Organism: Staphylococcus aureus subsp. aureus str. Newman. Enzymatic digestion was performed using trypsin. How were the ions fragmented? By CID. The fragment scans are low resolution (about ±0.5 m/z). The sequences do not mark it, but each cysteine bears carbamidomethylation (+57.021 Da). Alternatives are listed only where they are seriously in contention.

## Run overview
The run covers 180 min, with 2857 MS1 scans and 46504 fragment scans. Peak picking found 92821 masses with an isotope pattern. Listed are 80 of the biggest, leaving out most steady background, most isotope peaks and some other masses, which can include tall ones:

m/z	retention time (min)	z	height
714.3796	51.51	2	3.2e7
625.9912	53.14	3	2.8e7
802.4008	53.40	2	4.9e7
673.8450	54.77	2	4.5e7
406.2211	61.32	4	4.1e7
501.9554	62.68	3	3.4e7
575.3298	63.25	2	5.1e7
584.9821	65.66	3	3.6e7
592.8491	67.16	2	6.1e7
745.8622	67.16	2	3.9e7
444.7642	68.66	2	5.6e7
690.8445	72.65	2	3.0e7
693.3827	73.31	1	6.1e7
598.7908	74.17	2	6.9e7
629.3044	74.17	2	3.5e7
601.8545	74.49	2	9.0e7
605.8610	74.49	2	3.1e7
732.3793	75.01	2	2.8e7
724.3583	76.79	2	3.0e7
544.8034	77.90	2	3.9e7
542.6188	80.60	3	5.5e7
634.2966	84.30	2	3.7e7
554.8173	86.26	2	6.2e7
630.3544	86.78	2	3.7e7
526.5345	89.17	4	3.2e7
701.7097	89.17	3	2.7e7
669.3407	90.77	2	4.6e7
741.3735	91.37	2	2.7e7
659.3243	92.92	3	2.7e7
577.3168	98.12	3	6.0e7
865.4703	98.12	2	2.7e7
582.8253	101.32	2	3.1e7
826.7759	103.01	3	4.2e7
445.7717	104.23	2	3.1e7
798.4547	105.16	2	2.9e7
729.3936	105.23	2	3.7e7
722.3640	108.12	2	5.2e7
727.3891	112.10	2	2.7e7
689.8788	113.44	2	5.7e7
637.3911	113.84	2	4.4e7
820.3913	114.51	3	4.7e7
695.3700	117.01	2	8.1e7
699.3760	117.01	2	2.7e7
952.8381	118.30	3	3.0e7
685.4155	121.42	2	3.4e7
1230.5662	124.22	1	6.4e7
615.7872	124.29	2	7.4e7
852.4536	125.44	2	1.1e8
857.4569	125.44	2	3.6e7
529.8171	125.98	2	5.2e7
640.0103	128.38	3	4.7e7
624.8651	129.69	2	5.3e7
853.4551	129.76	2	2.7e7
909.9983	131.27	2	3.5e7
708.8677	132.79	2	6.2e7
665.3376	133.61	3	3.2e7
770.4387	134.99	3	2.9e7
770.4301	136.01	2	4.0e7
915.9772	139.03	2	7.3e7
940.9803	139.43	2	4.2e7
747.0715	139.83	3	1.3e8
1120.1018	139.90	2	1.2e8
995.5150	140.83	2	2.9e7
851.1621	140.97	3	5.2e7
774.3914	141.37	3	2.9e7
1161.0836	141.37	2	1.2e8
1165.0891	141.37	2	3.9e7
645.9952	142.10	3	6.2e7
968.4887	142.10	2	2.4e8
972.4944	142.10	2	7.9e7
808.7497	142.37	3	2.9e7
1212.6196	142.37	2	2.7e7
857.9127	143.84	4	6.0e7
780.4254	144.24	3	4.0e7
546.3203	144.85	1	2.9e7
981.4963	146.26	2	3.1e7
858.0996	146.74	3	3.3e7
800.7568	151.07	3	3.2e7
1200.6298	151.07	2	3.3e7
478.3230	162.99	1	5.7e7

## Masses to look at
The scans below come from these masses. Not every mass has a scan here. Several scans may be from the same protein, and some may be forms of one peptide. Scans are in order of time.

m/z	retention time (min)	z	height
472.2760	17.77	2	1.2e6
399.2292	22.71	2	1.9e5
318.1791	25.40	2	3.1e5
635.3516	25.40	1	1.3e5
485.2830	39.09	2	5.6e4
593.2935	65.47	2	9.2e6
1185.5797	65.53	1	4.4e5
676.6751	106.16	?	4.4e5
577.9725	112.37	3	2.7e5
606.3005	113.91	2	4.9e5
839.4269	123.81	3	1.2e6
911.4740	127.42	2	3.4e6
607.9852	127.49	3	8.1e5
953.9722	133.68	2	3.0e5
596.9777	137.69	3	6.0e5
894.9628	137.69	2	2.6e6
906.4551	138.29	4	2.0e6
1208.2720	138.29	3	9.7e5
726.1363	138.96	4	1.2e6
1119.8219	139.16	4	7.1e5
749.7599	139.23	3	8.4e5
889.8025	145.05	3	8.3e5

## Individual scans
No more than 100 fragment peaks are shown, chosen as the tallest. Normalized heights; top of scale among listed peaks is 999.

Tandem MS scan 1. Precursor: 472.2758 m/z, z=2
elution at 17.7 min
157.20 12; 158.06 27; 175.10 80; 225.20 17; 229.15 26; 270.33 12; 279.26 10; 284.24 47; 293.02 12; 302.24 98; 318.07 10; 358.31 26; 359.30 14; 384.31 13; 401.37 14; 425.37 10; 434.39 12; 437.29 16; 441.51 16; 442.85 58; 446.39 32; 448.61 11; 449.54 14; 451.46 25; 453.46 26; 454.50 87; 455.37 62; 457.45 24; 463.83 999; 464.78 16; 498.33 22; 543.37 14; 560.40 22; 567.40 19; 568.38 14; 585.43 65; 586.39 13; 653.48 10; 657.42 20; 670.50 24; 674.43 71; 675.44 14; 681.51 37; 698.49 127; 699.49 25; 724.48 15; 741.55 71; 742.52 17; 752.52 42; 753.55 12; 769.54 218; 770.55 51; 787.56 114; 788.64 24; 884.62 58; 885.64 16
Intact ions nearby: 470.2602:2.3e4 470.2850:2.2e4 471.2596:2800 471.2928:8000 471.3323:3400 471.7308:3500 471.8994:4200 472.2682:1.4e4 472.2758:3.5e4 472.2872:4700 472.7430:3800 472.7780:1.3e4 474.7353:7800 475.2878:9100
What each peak is: 175.10 y1 +R | 446.39 y4 +SLA | 560.40 y5 +N | 674.43 y6 +N | 787.56 y7 +L | 498.33 b4 | 585.43 b5 +S | 698.49 b6 +L | 769.54 b7 +A | 229.15 y2-NH3 | 657.42 y6-NH3 | 681.51 b6-NH3 | 752.52 b7-NH3 | 670.50 a6 | 741.55 a7 | 586.39 b5 isotope | 675.44 y6 isotope | 699.49 b6 isotope | 753.55 b7-NH3 isotope | 788.64 y7 isotope
Peptide: RLNNSLAR
How sure: 99%

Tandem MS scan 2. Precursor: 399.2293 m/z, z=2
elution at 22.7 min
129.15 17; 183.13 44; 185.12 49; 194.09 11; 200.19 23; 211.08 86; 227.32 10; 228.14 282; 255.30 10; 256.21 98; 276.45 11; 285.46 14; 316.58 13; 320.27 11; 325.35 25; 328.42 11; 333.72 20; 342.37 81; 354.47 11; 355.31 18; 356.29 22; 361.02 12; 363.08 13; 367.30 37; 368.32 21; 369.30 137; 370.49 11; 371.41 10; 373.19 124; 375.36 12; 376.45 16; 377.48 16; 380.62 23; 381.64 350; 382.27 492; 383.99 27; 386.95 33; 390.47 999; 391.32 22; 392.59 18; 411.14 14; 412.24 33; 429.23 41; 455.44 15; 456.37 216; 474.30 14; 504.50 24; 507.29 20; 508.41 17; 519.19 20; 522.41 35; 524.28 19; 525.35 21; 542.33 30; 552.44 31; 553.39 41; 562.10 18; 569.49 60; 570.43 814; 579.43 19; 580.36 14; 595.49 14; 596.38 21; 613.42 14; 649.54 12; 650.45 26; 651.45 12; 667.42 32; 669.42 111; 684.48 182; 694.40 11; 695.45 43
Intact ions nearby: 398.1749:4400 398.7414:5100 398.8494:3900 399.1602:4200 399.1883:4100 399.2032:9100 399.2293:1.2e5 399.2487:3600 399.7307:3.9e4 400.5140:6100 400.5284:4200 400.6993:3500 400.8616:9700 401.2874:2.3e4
What each peak is: 185.12 y1 +R[Label:13C(6)15N(4)] | 256.21 y2 +A | 369.30 y3 +L | 456.37 y4 +S | 570.43 y5 +N | 684.48 y6 +N | 228.14 b2 +LN | 342.37 b3 +N | 429.23 b4 +S | 542.33 b5 +L | 552.44 y5-H2O | 553.39 y5-NH3 | 667.42 y6-NH3 | 211.08 b2-NH3 | 412.24 b4-NH3 | 525.35 b5-NH3 | 596.38 b6-NH3 | 200.19 a2 | 390.47 prec-H2O++ | 370.49 y3 isotope
Peptide: LNNSLAR[Label:13C(6)15N(4)]
How sure: 99%

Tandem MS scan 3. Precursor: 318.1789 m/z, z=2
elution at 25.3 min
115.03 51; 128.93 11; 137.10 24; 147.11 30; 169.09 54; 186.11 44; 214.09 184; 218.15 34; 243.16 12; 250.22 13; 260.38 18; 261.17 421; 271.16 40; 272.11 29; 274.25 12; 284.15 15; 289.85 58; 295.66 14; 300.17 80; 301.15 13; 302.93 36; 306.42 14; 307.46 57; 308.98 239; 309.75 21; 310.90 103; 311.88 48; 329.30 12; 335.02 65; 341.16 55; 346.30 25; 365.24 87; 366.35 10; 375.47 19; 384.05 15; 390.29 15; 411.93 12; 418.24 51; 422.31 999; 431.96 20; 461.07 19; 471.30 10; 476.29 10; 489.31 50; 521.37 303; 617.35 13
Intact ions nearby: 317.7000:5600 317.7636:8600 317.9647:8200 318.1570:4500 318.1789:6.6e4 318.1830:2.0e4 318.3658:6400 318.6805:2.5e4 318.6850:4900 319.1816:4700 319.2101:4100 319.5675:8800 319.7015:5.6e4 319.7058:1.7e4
What each peak is: 147.11 y1 +K | 218.15 y2 +A | 365.24 y3 +F | 422.31 y4 +G | 521.37 y5 +V | 261.17 y5++ | 289.85 y6++ +G | 115.03 b2 +GG | 214.09 b3 +V | 271.16 b4 +G | 418.24 b5 +F | 489.31 b6 +A | 186.11 a3 | 308.98 prec-H2O++ | 366.35 y3 isotope
Peptide: GGVGFAK
How sure: 99%

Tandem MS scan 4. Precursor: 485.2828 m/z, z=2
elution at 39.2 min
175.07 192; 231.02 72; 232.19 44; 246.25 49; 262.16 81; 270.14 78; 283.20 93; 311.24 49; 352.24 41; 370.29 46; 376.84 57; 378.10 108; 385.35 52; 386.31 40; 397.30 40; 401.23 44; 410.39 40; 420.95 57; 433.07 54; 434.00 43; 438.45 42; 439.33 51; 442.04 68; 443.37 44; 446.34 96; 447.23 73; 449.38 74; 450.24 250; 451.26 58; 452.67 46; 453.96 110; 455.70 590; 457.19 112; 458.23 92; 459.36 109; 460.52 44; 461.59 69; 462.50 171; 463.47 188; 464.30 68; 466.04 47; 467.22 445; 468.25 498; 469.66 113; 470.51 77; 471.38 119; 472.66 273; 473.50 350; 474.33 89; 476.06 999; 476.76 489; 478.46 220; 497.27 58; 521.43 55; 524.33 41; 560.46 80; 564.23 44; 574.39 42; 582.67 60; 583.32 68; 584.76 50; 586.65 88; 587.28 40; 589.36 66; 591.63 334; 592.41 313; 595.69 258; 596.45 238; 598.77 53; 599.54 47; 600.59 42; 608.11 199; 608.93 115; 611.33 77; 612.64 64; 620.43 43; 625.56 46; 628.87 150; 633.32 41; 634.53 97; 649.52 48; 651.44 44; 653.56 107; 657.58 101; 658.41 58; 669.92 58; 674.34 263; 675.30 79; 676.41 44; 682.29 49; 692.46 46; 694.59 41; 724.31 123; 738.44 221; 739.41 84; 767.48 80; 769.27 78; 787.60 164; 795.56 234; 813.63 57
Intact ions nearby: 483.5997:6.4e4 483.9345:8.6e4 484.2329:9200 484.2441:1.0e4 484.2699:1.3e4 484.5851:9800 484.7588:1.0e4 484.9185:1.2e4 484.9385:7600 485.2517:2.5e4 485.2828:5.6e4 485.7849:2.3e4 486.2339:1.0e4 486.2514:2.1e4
Relative to scan 1, the neutral mass is about 26.01 Da heavier. Shared peaks include scan 1's y1, y4, y5, y6 and y7. Shifted by that mass: that scan's b4 to 524.33, b5 to 611.33, b6 to 724.31, b7 to 795.56.
What each peak is: 175.07 y1 +R | 246.25 y2 +A | 446.34 y4 +SL | 560.46 y5 +N | 674.34 y6 +N | 787.60 y7 +L | 524.33 b4 | 611.33 b5 +S | 724.31 b6 +L | 795.56 b7 +A | 476.06 prec-H2O++ | 675.30 y6 isotope
Peptide: [Delta:H(2)C(2)]-RLNNSLAR
How sure: 75%
Lower-ranked matches: another sequence or form, 25%

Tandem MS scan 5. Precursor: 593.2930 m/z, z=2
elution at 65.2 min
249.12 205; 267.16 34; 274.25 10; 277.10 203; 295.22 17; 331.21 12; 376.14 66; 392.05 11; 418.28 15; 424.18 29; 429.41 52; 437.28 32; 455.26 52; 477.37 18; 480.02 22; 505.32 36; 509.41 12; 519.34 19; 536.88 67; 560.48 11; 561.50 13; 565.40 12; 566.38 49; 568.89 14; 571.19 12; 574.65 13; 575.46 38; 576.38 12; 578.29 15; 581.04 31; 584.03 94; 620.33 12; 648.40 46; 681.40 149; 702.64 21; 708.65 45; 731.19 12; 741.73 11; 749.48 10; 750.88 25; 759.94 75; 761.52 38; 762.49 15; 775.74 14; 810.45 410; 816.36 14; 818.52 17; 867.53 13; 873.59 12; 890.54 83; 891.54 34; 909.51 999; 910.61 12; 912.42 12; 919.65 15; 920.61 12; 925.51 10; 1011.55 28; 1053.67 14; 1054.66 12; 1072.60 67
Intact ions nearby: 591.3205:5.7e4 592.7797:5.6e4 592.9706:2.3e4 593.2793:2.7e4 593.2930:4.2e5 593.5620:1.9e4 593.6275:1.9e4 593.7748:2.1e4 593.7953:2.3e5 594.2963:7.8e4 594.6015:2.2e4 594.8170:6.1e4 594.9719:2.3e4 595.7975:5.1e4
What each peak is: 437.28 y3 +YVR | 566.38 y4 +E | 681.40 y5 +D | 810.45 y6 +E | 909.51 y7 +V | 455.26 y7++ | 1072.60 y8 +Y | 536.88 y8++ | 277.10 b2 +IY | 505.32 b4 +VE | 1011.55 b8 | 249.12 a2 | 584.03 prec-H2O++ | 910.61 y7 isotope
Peptide: IYVEDEYVR
How sure: 99%

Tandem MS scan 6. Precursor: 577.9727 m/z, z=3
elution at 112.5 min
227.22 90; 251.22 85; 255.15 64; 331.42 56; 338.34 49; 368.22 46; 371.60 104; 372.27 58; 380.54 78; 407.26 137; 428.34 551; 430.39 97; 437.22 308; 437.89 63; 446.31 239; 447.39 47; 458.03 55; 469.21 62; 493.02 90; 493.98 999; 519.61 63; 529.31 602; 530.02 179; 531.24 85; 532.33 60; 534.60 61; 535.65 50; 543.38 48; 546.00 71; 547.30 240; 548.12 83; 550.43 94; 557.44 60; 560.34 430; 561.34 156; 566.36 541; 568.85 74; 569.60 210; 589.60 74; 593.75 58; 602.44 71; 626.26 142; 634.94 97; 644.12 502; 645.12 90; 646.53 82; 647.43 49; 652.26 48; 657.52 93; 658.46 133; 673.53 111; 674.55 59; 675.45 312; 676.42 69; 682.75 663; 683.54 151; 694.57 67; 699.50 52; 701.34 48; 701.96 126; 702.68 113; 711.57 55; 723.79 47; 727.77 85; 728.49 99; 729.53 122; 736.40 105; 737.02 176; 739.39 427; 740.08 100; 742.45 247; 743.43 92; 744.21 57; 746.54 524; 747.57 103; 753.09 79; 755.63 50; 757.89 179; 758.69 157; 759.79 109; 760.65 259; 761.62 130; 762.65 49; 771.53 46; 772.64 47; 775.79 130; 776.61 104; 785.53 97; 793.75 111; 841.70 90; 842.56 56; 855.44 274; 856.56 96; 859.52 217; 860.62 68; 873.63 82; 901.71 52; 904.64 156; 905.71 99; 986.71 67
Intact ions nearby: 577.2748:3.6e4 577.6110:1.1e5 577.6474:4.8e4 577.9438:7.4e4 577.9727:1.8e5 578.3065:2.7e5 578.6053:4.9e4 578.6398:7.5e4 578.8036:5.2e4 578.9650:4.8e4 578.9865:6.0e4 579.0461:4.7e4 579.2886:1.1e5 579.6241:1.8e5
What each peak is: 446.31 y4 | 547.30 y5 +T | 675.45 y6 +Q | 746.54 y7 +A | 859.52 y8 +L | 430.39 y8++ | 682.75 y13++ | 740.08 y14++ +N | 368.22 b4 | 602.44 b6 +YA | 437.22 b9++ +ASL | 986.71 b10 +L | 493.98 b10++ | 529.31 b11++ +A | 644.12 b13++ +QT | 736.40 b15++ +NA | 793.75 b16++ +N | 728.49 y7-H2O | 742.45 b8-H2O | 634.94 b13-H2O++ | 428.34 y4-H2O or b9-H2O++ | 447.39 y4 isotope | 548.12 y5 isotope | 676.42 y6 isotope | 743.43 b8-H2O isotope | 747.57 y7 isotope | 860.62 y8 isotope
Peptide: [Delta:H(2)C(2)]-VAGNYAASLLAQTNANK
How sure: 75%
Lower-ranked matches: another sequence or form, 25%

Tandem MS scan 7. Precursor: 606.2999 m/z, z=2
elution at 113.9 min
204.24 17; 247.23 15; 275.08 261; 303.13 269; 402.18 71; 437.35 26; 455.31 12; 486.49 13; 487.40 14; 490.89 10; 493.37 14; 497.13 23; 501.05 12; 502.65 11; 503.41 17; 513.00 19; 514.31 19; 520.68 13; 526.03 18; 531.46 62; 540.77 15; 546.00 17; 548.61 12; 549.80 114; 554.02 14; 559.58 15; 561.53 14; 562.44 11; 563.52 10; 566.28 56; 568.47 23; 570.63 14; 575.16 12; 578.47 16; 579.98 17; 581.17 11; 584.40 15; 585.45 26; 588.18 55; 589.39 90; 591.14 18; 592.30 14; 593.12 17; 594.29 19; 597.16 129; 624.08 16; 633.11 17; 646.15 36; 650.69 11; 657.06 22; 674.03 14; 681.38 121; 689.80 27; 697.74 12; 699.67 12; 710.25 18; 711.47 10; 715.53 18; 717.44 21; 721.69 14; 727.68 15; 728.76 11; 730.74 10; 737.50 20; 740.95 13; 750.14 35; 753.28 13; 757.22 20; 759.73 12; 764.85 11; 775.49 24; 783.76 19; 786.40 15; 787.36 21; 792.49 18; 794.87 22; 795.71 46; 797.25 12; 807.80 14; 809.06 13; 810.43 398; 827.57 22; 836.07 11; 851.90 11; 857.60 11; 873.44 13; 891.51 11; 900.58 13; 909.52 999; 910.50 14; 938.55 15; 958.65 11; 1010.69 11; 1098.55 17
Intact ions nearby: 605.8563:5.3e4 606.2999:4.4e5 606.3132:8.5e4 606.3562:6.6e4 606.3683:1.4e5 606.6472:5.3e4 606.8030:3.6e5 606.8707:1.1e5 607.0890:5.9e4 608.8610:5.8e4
What each peak is: no assignments
Peptide: no confident match

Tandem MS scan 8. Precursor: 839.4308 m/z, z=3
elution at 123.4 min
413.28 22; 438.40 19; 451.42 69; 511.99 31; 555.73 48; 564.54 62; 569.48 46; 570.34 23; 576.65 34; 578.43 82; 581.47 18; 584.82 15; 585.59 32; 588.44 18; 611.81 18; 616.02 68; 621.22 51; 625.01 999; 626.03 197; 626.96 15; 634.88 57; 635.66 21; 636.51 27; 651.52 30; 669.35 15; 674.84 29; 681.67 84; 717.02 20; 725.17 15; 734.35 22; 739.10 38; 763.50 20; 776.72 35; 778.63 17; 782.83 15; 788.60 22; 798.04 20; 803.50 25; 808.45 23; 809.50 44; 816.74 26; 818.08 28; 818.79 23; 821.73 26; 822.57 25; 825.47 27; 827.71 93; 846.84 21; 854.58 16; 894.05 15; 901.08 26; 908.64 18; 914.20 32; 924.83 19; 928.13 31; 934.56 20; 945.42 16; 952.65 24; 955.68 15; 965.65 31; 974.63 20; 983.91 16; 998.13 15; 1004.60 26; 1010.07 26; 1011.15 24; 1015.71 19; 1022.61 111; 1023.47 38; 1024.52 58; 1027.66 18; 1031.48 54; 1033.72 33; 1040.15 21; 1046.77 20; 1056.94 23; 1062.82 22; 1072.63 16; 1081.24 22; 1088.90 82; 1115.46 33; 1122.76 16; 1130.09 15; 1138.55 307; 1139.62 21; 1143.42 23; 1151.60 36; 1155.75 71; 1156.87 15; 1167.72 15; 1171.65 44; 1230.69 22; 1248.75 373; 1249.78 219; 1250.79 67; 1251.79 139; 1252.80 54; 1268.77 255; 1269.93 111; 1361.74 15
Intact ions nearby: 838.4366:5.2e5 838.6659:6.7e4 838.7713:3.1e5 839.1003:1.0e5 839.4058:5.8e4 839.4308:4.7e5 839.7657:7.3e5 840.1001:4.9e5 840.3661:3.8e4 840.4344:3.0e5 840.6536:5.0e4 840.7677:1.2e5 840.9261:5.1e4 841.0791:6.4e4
What each peak is: 451.42 y3 +YIR | 564.54 y4 +L | 651.52 y5 +S | 965.65 y8 +EGQ | 1022.61 y9 +G | 1151.60 y10 +E | 1248.75 y11 +P | 625.01 y11++ | 681.67 y12++ +I | 1088.90 y18++ | 1138.55 y19++ +V | 569.48 b5 | 1155.75 b9 | 578.43 b9++ | 1268.77 b10 +I | 776.72 b13++ +PEG | 1033.72 b18++ | 1004.60 y9-H2O | 952.65 b8-NH3 | 1251.79 b10-NH3 | 570.34 b5 isotope | 1023.47 y9 isotope | 1156.87 b9 isotope | 1249.78 y11 isotope | 1252.80 b10-NH3 isotope | 1269.93 b10 isotope
Peptide: QLVDIERDWIPEGEGQSLYIR
How sure: 35%
Lower-ranked matches: QLVDLERDWIPEGEGQSLYIR, 35%; QLVDLEREWVPEGEGQSLYIR, 30%

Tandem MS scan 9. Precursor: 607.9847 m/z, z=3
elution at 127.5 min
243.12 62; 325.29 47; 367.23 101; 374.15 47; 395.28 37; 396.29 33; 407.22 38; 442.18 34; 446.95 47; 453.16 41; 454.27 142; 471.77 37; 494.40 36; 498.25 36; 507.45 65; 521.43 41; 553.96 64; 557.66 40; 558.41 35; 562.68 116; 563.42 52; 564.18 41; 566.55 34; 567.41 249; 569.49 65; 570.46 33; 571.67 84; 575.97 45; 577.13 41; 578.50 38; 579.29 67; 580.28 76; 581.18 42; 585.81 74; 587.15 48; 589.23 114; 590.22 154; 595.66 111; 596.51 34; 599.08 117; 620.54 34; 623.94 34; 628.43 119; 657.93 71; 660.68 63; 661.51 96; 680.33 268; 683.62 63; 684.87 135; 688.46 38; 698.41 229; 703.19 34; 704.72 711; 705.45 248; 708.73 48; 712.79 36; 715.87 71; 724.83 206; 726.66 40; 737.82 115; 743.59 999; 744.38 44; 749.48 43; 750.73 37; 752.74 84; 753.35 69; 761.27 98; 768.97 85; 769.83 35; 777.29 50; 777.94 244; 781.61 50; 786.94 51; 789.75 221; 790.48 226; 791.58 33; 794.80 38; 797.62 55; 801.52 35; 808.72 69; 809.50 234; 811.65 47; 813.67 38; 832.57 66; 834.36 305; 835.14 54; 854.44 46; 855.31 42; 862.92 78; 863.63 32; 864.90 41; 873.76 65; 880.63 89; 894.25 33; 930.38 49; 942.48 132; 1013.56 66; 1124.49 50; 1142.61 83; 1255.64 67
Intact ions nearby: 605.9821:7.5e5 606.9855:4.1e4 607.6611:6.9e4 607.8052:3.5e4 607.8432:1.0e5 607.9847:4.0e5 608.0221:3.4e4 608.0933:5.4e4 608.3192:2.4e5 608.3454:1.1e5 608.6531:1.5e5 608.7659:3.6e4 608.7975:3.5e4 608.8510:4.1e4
What each peak is: 325.29 y3 +GLK[Label:13C(6)15N(2)] | 454.27 y4 +E | 567.41 y5 +L | 809.50 y7 +EL | 880.63 y8 +A | 724.83 y13++ | 790.48 y14++ +M | 243.12 b2 +LE | 374.15 b3 +M | 698.41 b6 +PQV | 942.48 b8 +DE | 471.77 b8++ | 1013.56 b9 +A | 1142.61 b10 +E | 571.67 b10++ | 1255.64 b11 +L | 628.43 b11++ | 684.87 b12++ +L | 777.94 b14++ +EG | 834.36 b15++ +L | 768.97 b14-H2O++ | 562.68 y10++ or b10-H2O++ | 680.33 b6-H2O or y6
Peptide: LEMPQVDEAELLEGLK[Label:13C(6)15N(2)]
How sure: 99%

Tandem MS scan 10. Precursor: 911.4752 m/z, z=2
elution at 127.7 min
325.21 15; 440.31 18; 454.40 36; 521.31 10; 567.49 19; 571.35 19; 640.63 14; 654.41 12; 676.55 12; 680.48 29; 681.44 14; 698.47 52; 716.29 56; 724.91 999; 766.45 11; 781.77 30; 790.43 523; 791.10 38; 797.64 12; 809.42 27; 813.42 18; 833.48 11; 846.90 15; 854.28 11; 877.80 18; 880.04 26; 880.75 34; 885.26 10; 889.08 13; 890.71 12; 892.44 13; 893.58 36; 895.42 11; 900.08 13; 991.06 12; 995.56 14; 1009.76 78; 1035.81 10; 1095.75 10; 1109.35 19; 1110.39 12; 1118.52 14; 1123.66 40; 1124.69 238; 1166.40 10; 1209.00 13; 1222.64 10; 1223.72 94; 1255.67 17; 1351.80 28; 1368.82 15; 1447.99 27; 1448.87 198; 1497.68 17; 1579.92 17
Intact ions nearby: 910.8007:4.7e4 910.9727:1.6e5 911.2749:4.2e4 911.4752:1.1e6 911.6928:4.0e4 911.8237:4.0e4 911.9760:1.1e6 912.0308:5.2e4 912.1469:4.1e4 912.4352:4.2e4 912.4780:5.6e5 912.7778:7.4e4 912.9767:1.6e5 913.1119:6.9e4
Same neutral mass as scan 9, at another charge and at about the same time. Shared peaks include scan 9's b6, b11, y4, y5, y7, y8, y13++ and y14++.
What each peak is: 454.40 y4 | 567.49 y5 +L | 809.42 y7 +EL | 880.75 y8 +A | 1009.76 y9 +E | 1124.69 y10 +D | 1223.72 y11 +V | 1448.87 y13 +PQ | 724.91 y13++ | 790.43 y14++ +M | 698.47 b6 | 1255.67 b11
Peptide: LEMPQVDEAELLEGLK[Label:13C(6)15N(2)]
How sure: 99%

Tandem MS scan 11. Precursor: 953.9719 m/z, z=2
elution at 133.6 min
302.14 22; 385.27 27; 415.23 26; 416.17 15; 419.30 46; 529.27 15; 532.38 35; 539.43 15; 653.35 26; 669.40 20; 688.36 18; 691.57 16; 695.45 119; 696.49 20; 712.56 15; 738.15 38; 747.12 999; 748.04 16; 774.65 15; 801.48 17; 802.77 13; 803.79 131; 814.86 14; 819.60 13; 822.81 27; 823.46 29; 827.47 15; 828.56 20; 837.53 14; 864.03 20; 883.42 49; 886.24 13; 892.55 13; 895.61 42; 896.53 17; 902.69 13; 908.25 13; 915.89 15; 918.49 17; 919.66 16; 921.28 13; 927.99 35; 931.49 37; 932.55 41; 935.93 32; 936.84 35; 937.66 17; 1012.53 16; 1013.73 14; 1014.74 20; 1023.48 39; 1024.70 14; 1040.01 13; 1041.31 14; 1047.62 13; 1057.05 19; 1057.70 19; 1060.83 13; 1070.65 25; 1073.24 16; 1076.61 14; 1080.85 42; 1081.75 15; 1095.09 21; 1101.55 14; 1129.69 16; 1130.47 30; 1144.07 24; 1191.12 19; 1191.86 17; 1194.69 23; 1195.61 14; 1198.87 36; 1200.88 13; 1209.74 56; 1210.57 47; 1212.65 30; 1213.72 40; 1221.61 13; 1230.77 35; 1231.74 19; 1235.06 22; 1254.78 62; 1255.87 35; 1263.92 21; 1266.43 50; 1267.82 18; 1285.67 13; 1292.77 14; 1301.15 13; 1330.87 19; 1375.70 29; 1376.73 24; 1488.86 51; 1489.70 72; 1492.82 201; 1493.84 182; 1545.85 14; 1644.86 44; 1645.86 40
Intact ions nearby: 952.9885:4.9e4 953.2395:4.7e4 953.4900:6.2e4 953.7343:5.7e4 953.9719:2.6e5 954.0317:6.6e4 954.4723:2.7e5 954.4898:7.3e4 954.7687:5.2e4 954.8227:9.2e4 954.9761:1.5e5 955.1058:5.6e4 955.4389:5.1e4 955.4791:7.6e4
What each peak is: 419.30 y3 +RPF | 532.38 y4 +I | 695.45 y5 +Y | 895.61 y7 +SL | 1023.48 y8 +Q | 1209.74 y10 +EG | 1492.82 y13 +PEG | 747.12 y13++ | 803.79 y14++ +I | 302.14 b2 +DW | 415.23 b3 +I | 1212.65 b11 | 1375.70 b12 +Y | 1488.86 b13 +I | 1644.86 b14 +R | 1194.69 b11-H2O | 696.49 y5 isotope | 896.53 y7 isotope | 1210.57 y10 isotope | 1376.73 b12 isotope | 1493.84 y13 isotope | 1645.86 b14 isotope
Peptide: DWIPEGEGQSLYIRPF
How sure: 99%

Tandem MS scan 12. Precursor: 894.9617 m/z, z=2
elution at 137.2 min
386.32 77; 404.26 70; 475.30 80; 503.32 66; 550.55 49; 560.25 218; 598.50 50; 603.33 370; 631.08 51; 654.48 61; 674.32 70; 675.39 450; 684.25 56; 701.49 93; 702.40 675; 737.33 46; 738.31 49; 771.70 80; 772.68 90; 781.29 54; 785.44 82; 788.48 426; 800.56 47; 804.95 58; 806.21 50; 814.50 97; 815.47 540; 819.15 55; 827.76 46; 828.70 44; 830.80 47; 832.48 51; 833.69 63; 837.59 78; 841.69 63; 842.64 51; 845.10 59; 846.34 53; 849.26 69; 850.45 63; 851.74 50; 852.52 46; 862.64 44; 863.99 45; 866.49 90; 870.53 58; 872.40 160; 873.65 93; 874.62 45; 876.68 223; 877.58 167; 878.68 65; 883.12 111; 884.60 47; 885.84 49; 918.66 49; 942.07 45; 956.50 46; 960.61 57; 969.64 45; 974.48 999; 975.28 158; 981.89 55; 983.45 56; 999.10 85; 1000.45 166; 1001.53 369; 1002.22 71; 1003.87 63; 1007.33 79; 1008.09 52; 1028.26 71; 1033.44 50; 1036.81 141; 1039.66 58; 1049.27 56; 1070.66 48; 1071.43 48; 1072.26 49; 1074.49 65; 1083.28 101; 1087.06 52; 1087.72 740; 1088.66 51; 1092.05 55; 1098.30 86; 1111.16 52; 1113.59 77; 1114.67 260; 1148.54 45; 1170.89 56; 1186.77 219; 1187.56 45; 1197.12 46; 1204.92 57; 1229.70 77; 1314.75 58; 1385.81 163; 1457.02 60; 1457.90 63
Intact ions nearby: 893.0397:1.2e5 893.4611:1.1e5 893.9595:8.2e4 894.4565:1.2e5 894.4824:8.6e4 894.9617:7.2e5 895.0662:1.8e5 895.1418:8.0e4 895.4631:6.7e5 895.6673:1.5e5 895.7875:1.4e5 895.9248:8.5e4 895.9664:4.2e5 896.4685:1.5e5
What each peak is: 404.26 y3 +EQK | 503.32 y4 +V | 560.25 y5 +G | 675.39 y6 +D | 788.48 y7 +L | 974.48 y8 +W | 1087.72 y9 +L | 1186.77 y10 +V | 1314.75 y11 +Q | 475.30 b4 | 603.33 b5 +Q | 702.40 b6 +V | 815.47 b7 +L | 1001.53 b8 +W | 1114.67 b9 +L | 1229.70 b10 +D | 1385.81 b12 +GV | 956.50 y8-H2O | 1070.66 y9-NH3 | 674.32 a6 | 1088.66 y9 isotope
Peptide: [Delta:H(2)C(2)]-LGYDQVLWLDGVEQK
How sure: 90%

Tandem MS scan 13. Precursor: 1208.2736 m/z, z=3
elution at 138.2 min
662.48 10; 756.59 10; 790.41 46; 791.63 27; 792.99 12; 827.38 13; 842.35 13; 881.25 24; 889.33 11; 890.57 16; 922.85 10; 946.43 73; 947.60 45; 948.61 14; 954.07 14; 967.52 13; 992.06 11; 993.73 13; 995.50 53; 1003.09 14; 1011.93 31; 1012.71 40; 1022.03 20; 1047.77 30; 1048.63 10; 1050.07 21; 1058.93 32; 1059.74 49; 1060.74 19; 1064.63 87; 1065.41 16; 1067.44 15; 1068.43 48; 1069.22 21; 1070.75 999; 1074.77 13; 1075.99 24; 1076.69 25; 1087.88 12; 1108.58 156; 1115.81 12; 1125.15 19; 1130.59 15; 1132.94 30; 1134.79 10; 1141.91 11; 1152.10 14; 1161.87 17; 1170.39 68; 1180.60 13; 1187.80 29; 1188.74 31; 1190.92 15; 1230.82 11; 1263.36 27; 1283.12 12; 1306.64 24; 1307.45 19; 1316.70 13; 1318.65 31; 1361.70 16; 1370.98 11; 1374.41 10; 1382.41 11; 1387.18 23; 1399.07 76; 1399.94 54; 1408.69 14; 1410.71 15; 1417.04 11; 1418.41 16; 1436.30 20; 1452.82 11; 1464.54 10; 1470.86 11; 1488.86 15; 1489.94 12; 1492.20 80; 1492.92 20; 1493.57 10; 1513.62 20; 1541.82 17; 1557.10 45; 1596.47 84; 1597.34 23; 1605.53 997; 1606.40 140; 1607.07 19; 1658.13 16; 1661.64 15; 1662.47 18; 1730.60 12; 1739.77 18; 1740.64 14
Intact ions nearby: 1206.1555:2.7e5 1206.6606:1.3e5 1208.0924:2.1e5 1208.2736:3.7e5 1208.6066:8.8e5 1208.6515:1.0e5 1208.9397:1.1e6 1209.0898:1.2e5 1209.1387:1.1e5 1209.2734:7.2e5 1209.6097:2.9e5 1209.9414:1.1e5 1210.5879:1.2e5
What each peak is: 790.41 y7 | 946.43 y9 +GV | 1187.80 y12 +GAL | 1306.64 y24++ | 1399.07 y26++ +GQ | 1492.20 y28++ +GE | 1012.71 b9 | 1064.63 y30-H2O+++ | 995.50 b9-NH3 | 947.60 y9 isotope
Peptide: DWIPEGEGQSLYIRPFVFATEGALGVGASHQYK
How sure: 90%

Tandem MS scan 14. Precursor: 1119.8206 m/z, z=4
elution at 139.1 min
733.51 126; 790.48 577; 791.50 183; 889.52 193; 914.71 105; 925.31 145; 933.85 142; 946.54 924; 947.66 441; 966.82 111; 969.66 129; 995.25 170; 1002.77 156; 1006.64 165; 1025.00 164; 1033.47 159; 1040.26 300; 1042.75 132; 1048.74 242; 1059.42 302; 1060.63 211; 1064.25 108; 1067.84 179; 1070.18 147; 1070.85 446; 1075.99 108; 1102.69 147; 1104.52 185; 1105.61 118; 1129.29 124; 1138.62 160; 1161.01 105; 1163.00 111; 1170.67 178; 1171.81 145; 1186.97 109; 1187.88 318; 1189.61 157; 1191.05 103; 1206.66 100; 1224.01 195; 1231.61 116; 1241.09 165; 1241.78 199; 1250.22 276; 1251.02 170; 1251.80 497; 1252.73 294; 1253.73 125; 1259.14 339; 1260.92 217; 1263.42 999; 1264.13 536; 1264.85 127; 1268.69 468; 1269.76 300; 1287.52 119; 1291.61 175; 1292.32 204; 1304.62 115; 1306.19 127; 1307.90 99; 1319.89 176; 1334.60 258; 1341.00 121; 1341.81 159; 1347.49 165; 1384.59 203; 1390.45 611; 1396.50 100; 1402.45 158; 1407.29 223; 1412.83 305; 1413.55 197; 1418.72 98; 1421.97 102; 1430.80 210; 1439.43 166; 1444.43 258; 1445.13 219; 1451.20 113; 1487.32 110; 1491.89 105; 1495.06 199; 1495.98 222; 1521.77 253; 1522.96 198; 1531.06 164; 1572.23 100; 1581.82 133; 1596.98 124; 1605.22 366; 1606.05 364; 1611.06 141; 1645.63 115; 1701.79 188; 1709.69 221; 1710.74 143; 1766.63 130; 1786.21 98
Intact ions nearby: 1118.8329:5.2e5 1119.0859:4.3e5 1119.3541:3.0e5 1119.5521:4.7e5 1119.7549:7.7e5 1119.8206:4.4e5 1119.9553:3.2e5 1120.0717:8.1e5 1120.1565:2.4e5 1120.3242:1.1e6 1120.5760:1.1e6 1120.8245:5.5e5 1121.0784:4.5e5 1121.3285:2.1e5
What each peak is: 733.51 y6 | 790.48 y7 +G | 889.52 y8 +V | 946.54 y9 +G | 1306.19 y24++ | 1491.89 y28++ | 1605.22 y30++ +PE | 1268.69 b10 | 1495.06 b25++ | 1645.63 b28++ +ATE | 1709.69 b30++ +GA | 1138.62 b9-NH3 | 791.50 y7 isotope | 947.66 y9 isotope | 1269.76 b10 isotope
Peptide: QLVDIERDWIPEGEGQSLYIRPFVFATEGALGVGASHQYK
How sure: 45%
Lower-ranked matches: QLVDLERDWIPEGEGQSLYIRPFVFATEGALGVGASHQYK, 45%

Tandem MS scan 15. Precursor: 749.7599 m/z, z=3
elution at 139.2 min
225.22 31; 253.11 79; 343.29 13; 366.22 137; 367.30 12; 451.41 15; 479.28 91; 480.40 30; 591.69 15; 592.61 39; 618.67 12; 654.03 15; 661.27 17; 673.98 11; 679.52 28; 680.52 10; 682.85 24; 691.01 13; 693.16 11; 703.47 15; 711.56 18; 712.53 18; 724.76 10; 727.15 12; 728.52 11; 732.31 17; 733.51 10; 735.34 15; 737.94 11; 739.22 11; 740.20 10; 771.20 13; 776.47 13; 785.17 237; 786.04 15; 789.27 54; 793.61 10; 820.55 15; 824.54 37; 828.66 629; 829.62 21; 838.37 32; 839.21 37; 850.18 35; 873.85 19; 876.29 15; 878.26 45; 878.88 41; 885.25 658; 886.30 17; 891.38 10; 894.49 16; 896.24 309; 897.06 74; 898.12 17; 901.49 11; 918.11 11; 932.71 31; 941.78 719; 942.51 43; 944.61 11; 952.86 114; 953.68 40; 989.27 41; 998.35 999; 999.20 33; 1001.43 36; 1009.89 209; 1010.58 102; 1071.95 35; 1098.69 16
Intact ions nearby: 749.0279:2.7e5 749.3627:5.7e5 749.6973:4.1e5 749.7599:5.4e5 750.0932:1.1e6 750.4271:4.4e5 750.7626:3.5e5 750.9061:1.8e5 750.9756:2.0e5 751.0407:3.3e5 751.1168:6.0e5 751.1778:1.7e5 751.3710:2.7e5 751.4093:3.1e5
What each peak is: 785.17 y15++ | 828.66 y16++ +S | 885.25 y17++ +L | 941.78 y18++ +I | 998.35 y19++ +I | 253.11 b2 +[Delta:H(2)C(2)]-LL | 366.22 b3 +I | 479.28 b4 +I | 679.52 b6 +LS | 878.88 b17-H2O++ | 225.22 a2 | 367.30 b3 isotope | 480.40 b4 isotope | 680.52 b6 isotope
Peptide: [Delta:H(2)C(2)]-LLIILSPSGAYYGGETLKPTK
How sure: 35%
Lower-ranked matches: another sequence or form, 65%

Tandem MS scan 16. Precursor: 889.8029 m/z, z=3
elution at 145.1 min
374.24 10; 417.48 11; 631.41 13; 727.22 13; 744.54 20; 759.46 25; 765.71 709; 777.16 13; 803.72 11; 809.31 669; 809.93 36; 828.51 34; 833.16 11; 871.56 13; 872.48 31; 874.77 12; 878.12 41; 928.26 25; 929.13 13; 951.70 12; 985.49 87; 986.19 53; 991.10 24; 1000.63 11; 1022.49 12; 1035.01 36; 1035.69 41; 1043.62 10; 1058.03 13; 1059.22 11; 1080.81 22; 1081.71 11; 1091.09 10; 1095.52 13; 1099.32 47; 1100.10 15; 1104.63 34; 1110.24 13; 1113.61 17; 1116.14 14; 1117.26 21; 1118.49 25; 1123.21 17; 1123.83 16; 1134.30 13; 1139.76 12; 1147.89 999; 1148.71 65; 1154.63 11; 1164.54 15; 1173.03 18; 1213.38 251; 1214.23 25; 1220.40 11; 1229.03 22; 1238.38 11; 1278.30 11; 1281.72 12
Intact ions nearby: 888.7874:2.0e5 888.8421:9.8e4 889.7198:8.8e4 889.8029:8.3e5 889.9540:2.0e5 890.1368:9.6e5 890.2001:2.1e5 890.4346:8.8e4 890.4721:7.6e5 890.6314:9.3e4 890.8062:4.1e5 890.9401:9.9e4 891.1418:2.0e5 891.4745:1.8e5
What each peak is: 872.48 y7 | 928.26 y16++ | 1035.01 y18++ +VD | 1099.32 y19++ +Q | 1147.89 y20++ +P | 765.71 y20+++ | 1213.38 y21++ +M | 809.31 y21+++ | 1117.26 b20-H2O++ | 985.49 y17++ or a9
Peptide: LEMPQVDEAELLEGLKQLVDIER
How sure: 50%
Lower-ranked matches: LEMPQVDEAELLEGLKQLVDLER, 50%

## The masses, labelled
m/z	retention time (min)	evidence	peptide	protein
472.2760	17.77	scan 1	RLNNSLAR	ilvE
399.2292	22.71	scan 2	LNNSLAR[Label:13C(6)15N(4)]	ilvE
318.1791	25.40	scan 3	GGVGFAK	ilvE
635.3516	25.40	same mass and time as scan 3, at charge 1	GGVGFAK	ilvE
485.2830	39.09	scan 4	[Delta:H(2)C(2)]-RLNNSLAR (uncertain)	ilvE, if the peptide is right
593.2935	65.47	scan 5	IYVEDEYVR	ilvE
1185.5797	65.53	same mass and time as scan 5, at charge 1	IYVEDEYVR	ilvE
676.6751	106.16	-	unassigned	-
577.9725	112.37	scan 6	[Delta:H(2)C(2)]-VAGNYAASLLAQTNANK (uncertain)	ilvE, if the peptide is right
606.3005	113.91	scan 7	unassigned	-
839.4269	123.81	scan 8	QLVDIERDWIPEGEGQSLYIR (only a guess)	ilvE, if the peptide is right
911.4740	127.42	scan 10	LEMPQVDEAELLEGLK[Label:13C(6)15N(2)]	ilvE
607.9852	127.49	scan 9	LEMPQVDEAELLEGLK[Label:13C(6)15N(2)]	ilvE
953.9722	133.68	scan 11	DWIPEGEGQSLYIRPF	ilvE
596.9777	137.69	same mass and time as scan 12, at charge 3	[Delta:H(2)C(2)]-LGYDQVLWLDGVEQK	ilvE
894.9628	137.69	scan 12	[Delta:H(2)C(2)]-LGYDQVLWLDGVEQK	ilvE
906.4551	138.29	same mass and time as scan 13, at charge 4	DWIPEGEGQSLYIRPFVFATEGALGVGASHQYK	ilvE
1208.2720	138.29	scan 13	DWIPEGEGQSLYIRPFVFATEGALGVGASHQYK	ilvE
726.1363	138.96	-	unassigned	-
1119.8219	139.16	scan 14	QLVDIERDWIPEGEGQSLYIRPFVFATEGALGVGASHQYK (I or L uncertain)	ilvE
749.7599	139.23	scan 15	[Delta:H(2)C(2)]-LLIILSPSGAYYGGETLKPTK (only a guess)	ilvE, if the peptide is right
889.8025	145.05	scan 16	LEMPQVDEAELLEGLKQLVDIER (I or L uncertain)	ilvE

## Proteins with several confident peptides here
- Scans 1, 2, 3, 5, 9, 10, 11, 12, 13, 14 and 16: 10 peptides of Probable branched-chain-amino-acid aminotransferase (ilvE, P63512). These scans cover residues 93-156, 178-186, 190-196 and 214-228 of its 358 residues. Scans 4, 6, 8 and 15 may belong here too.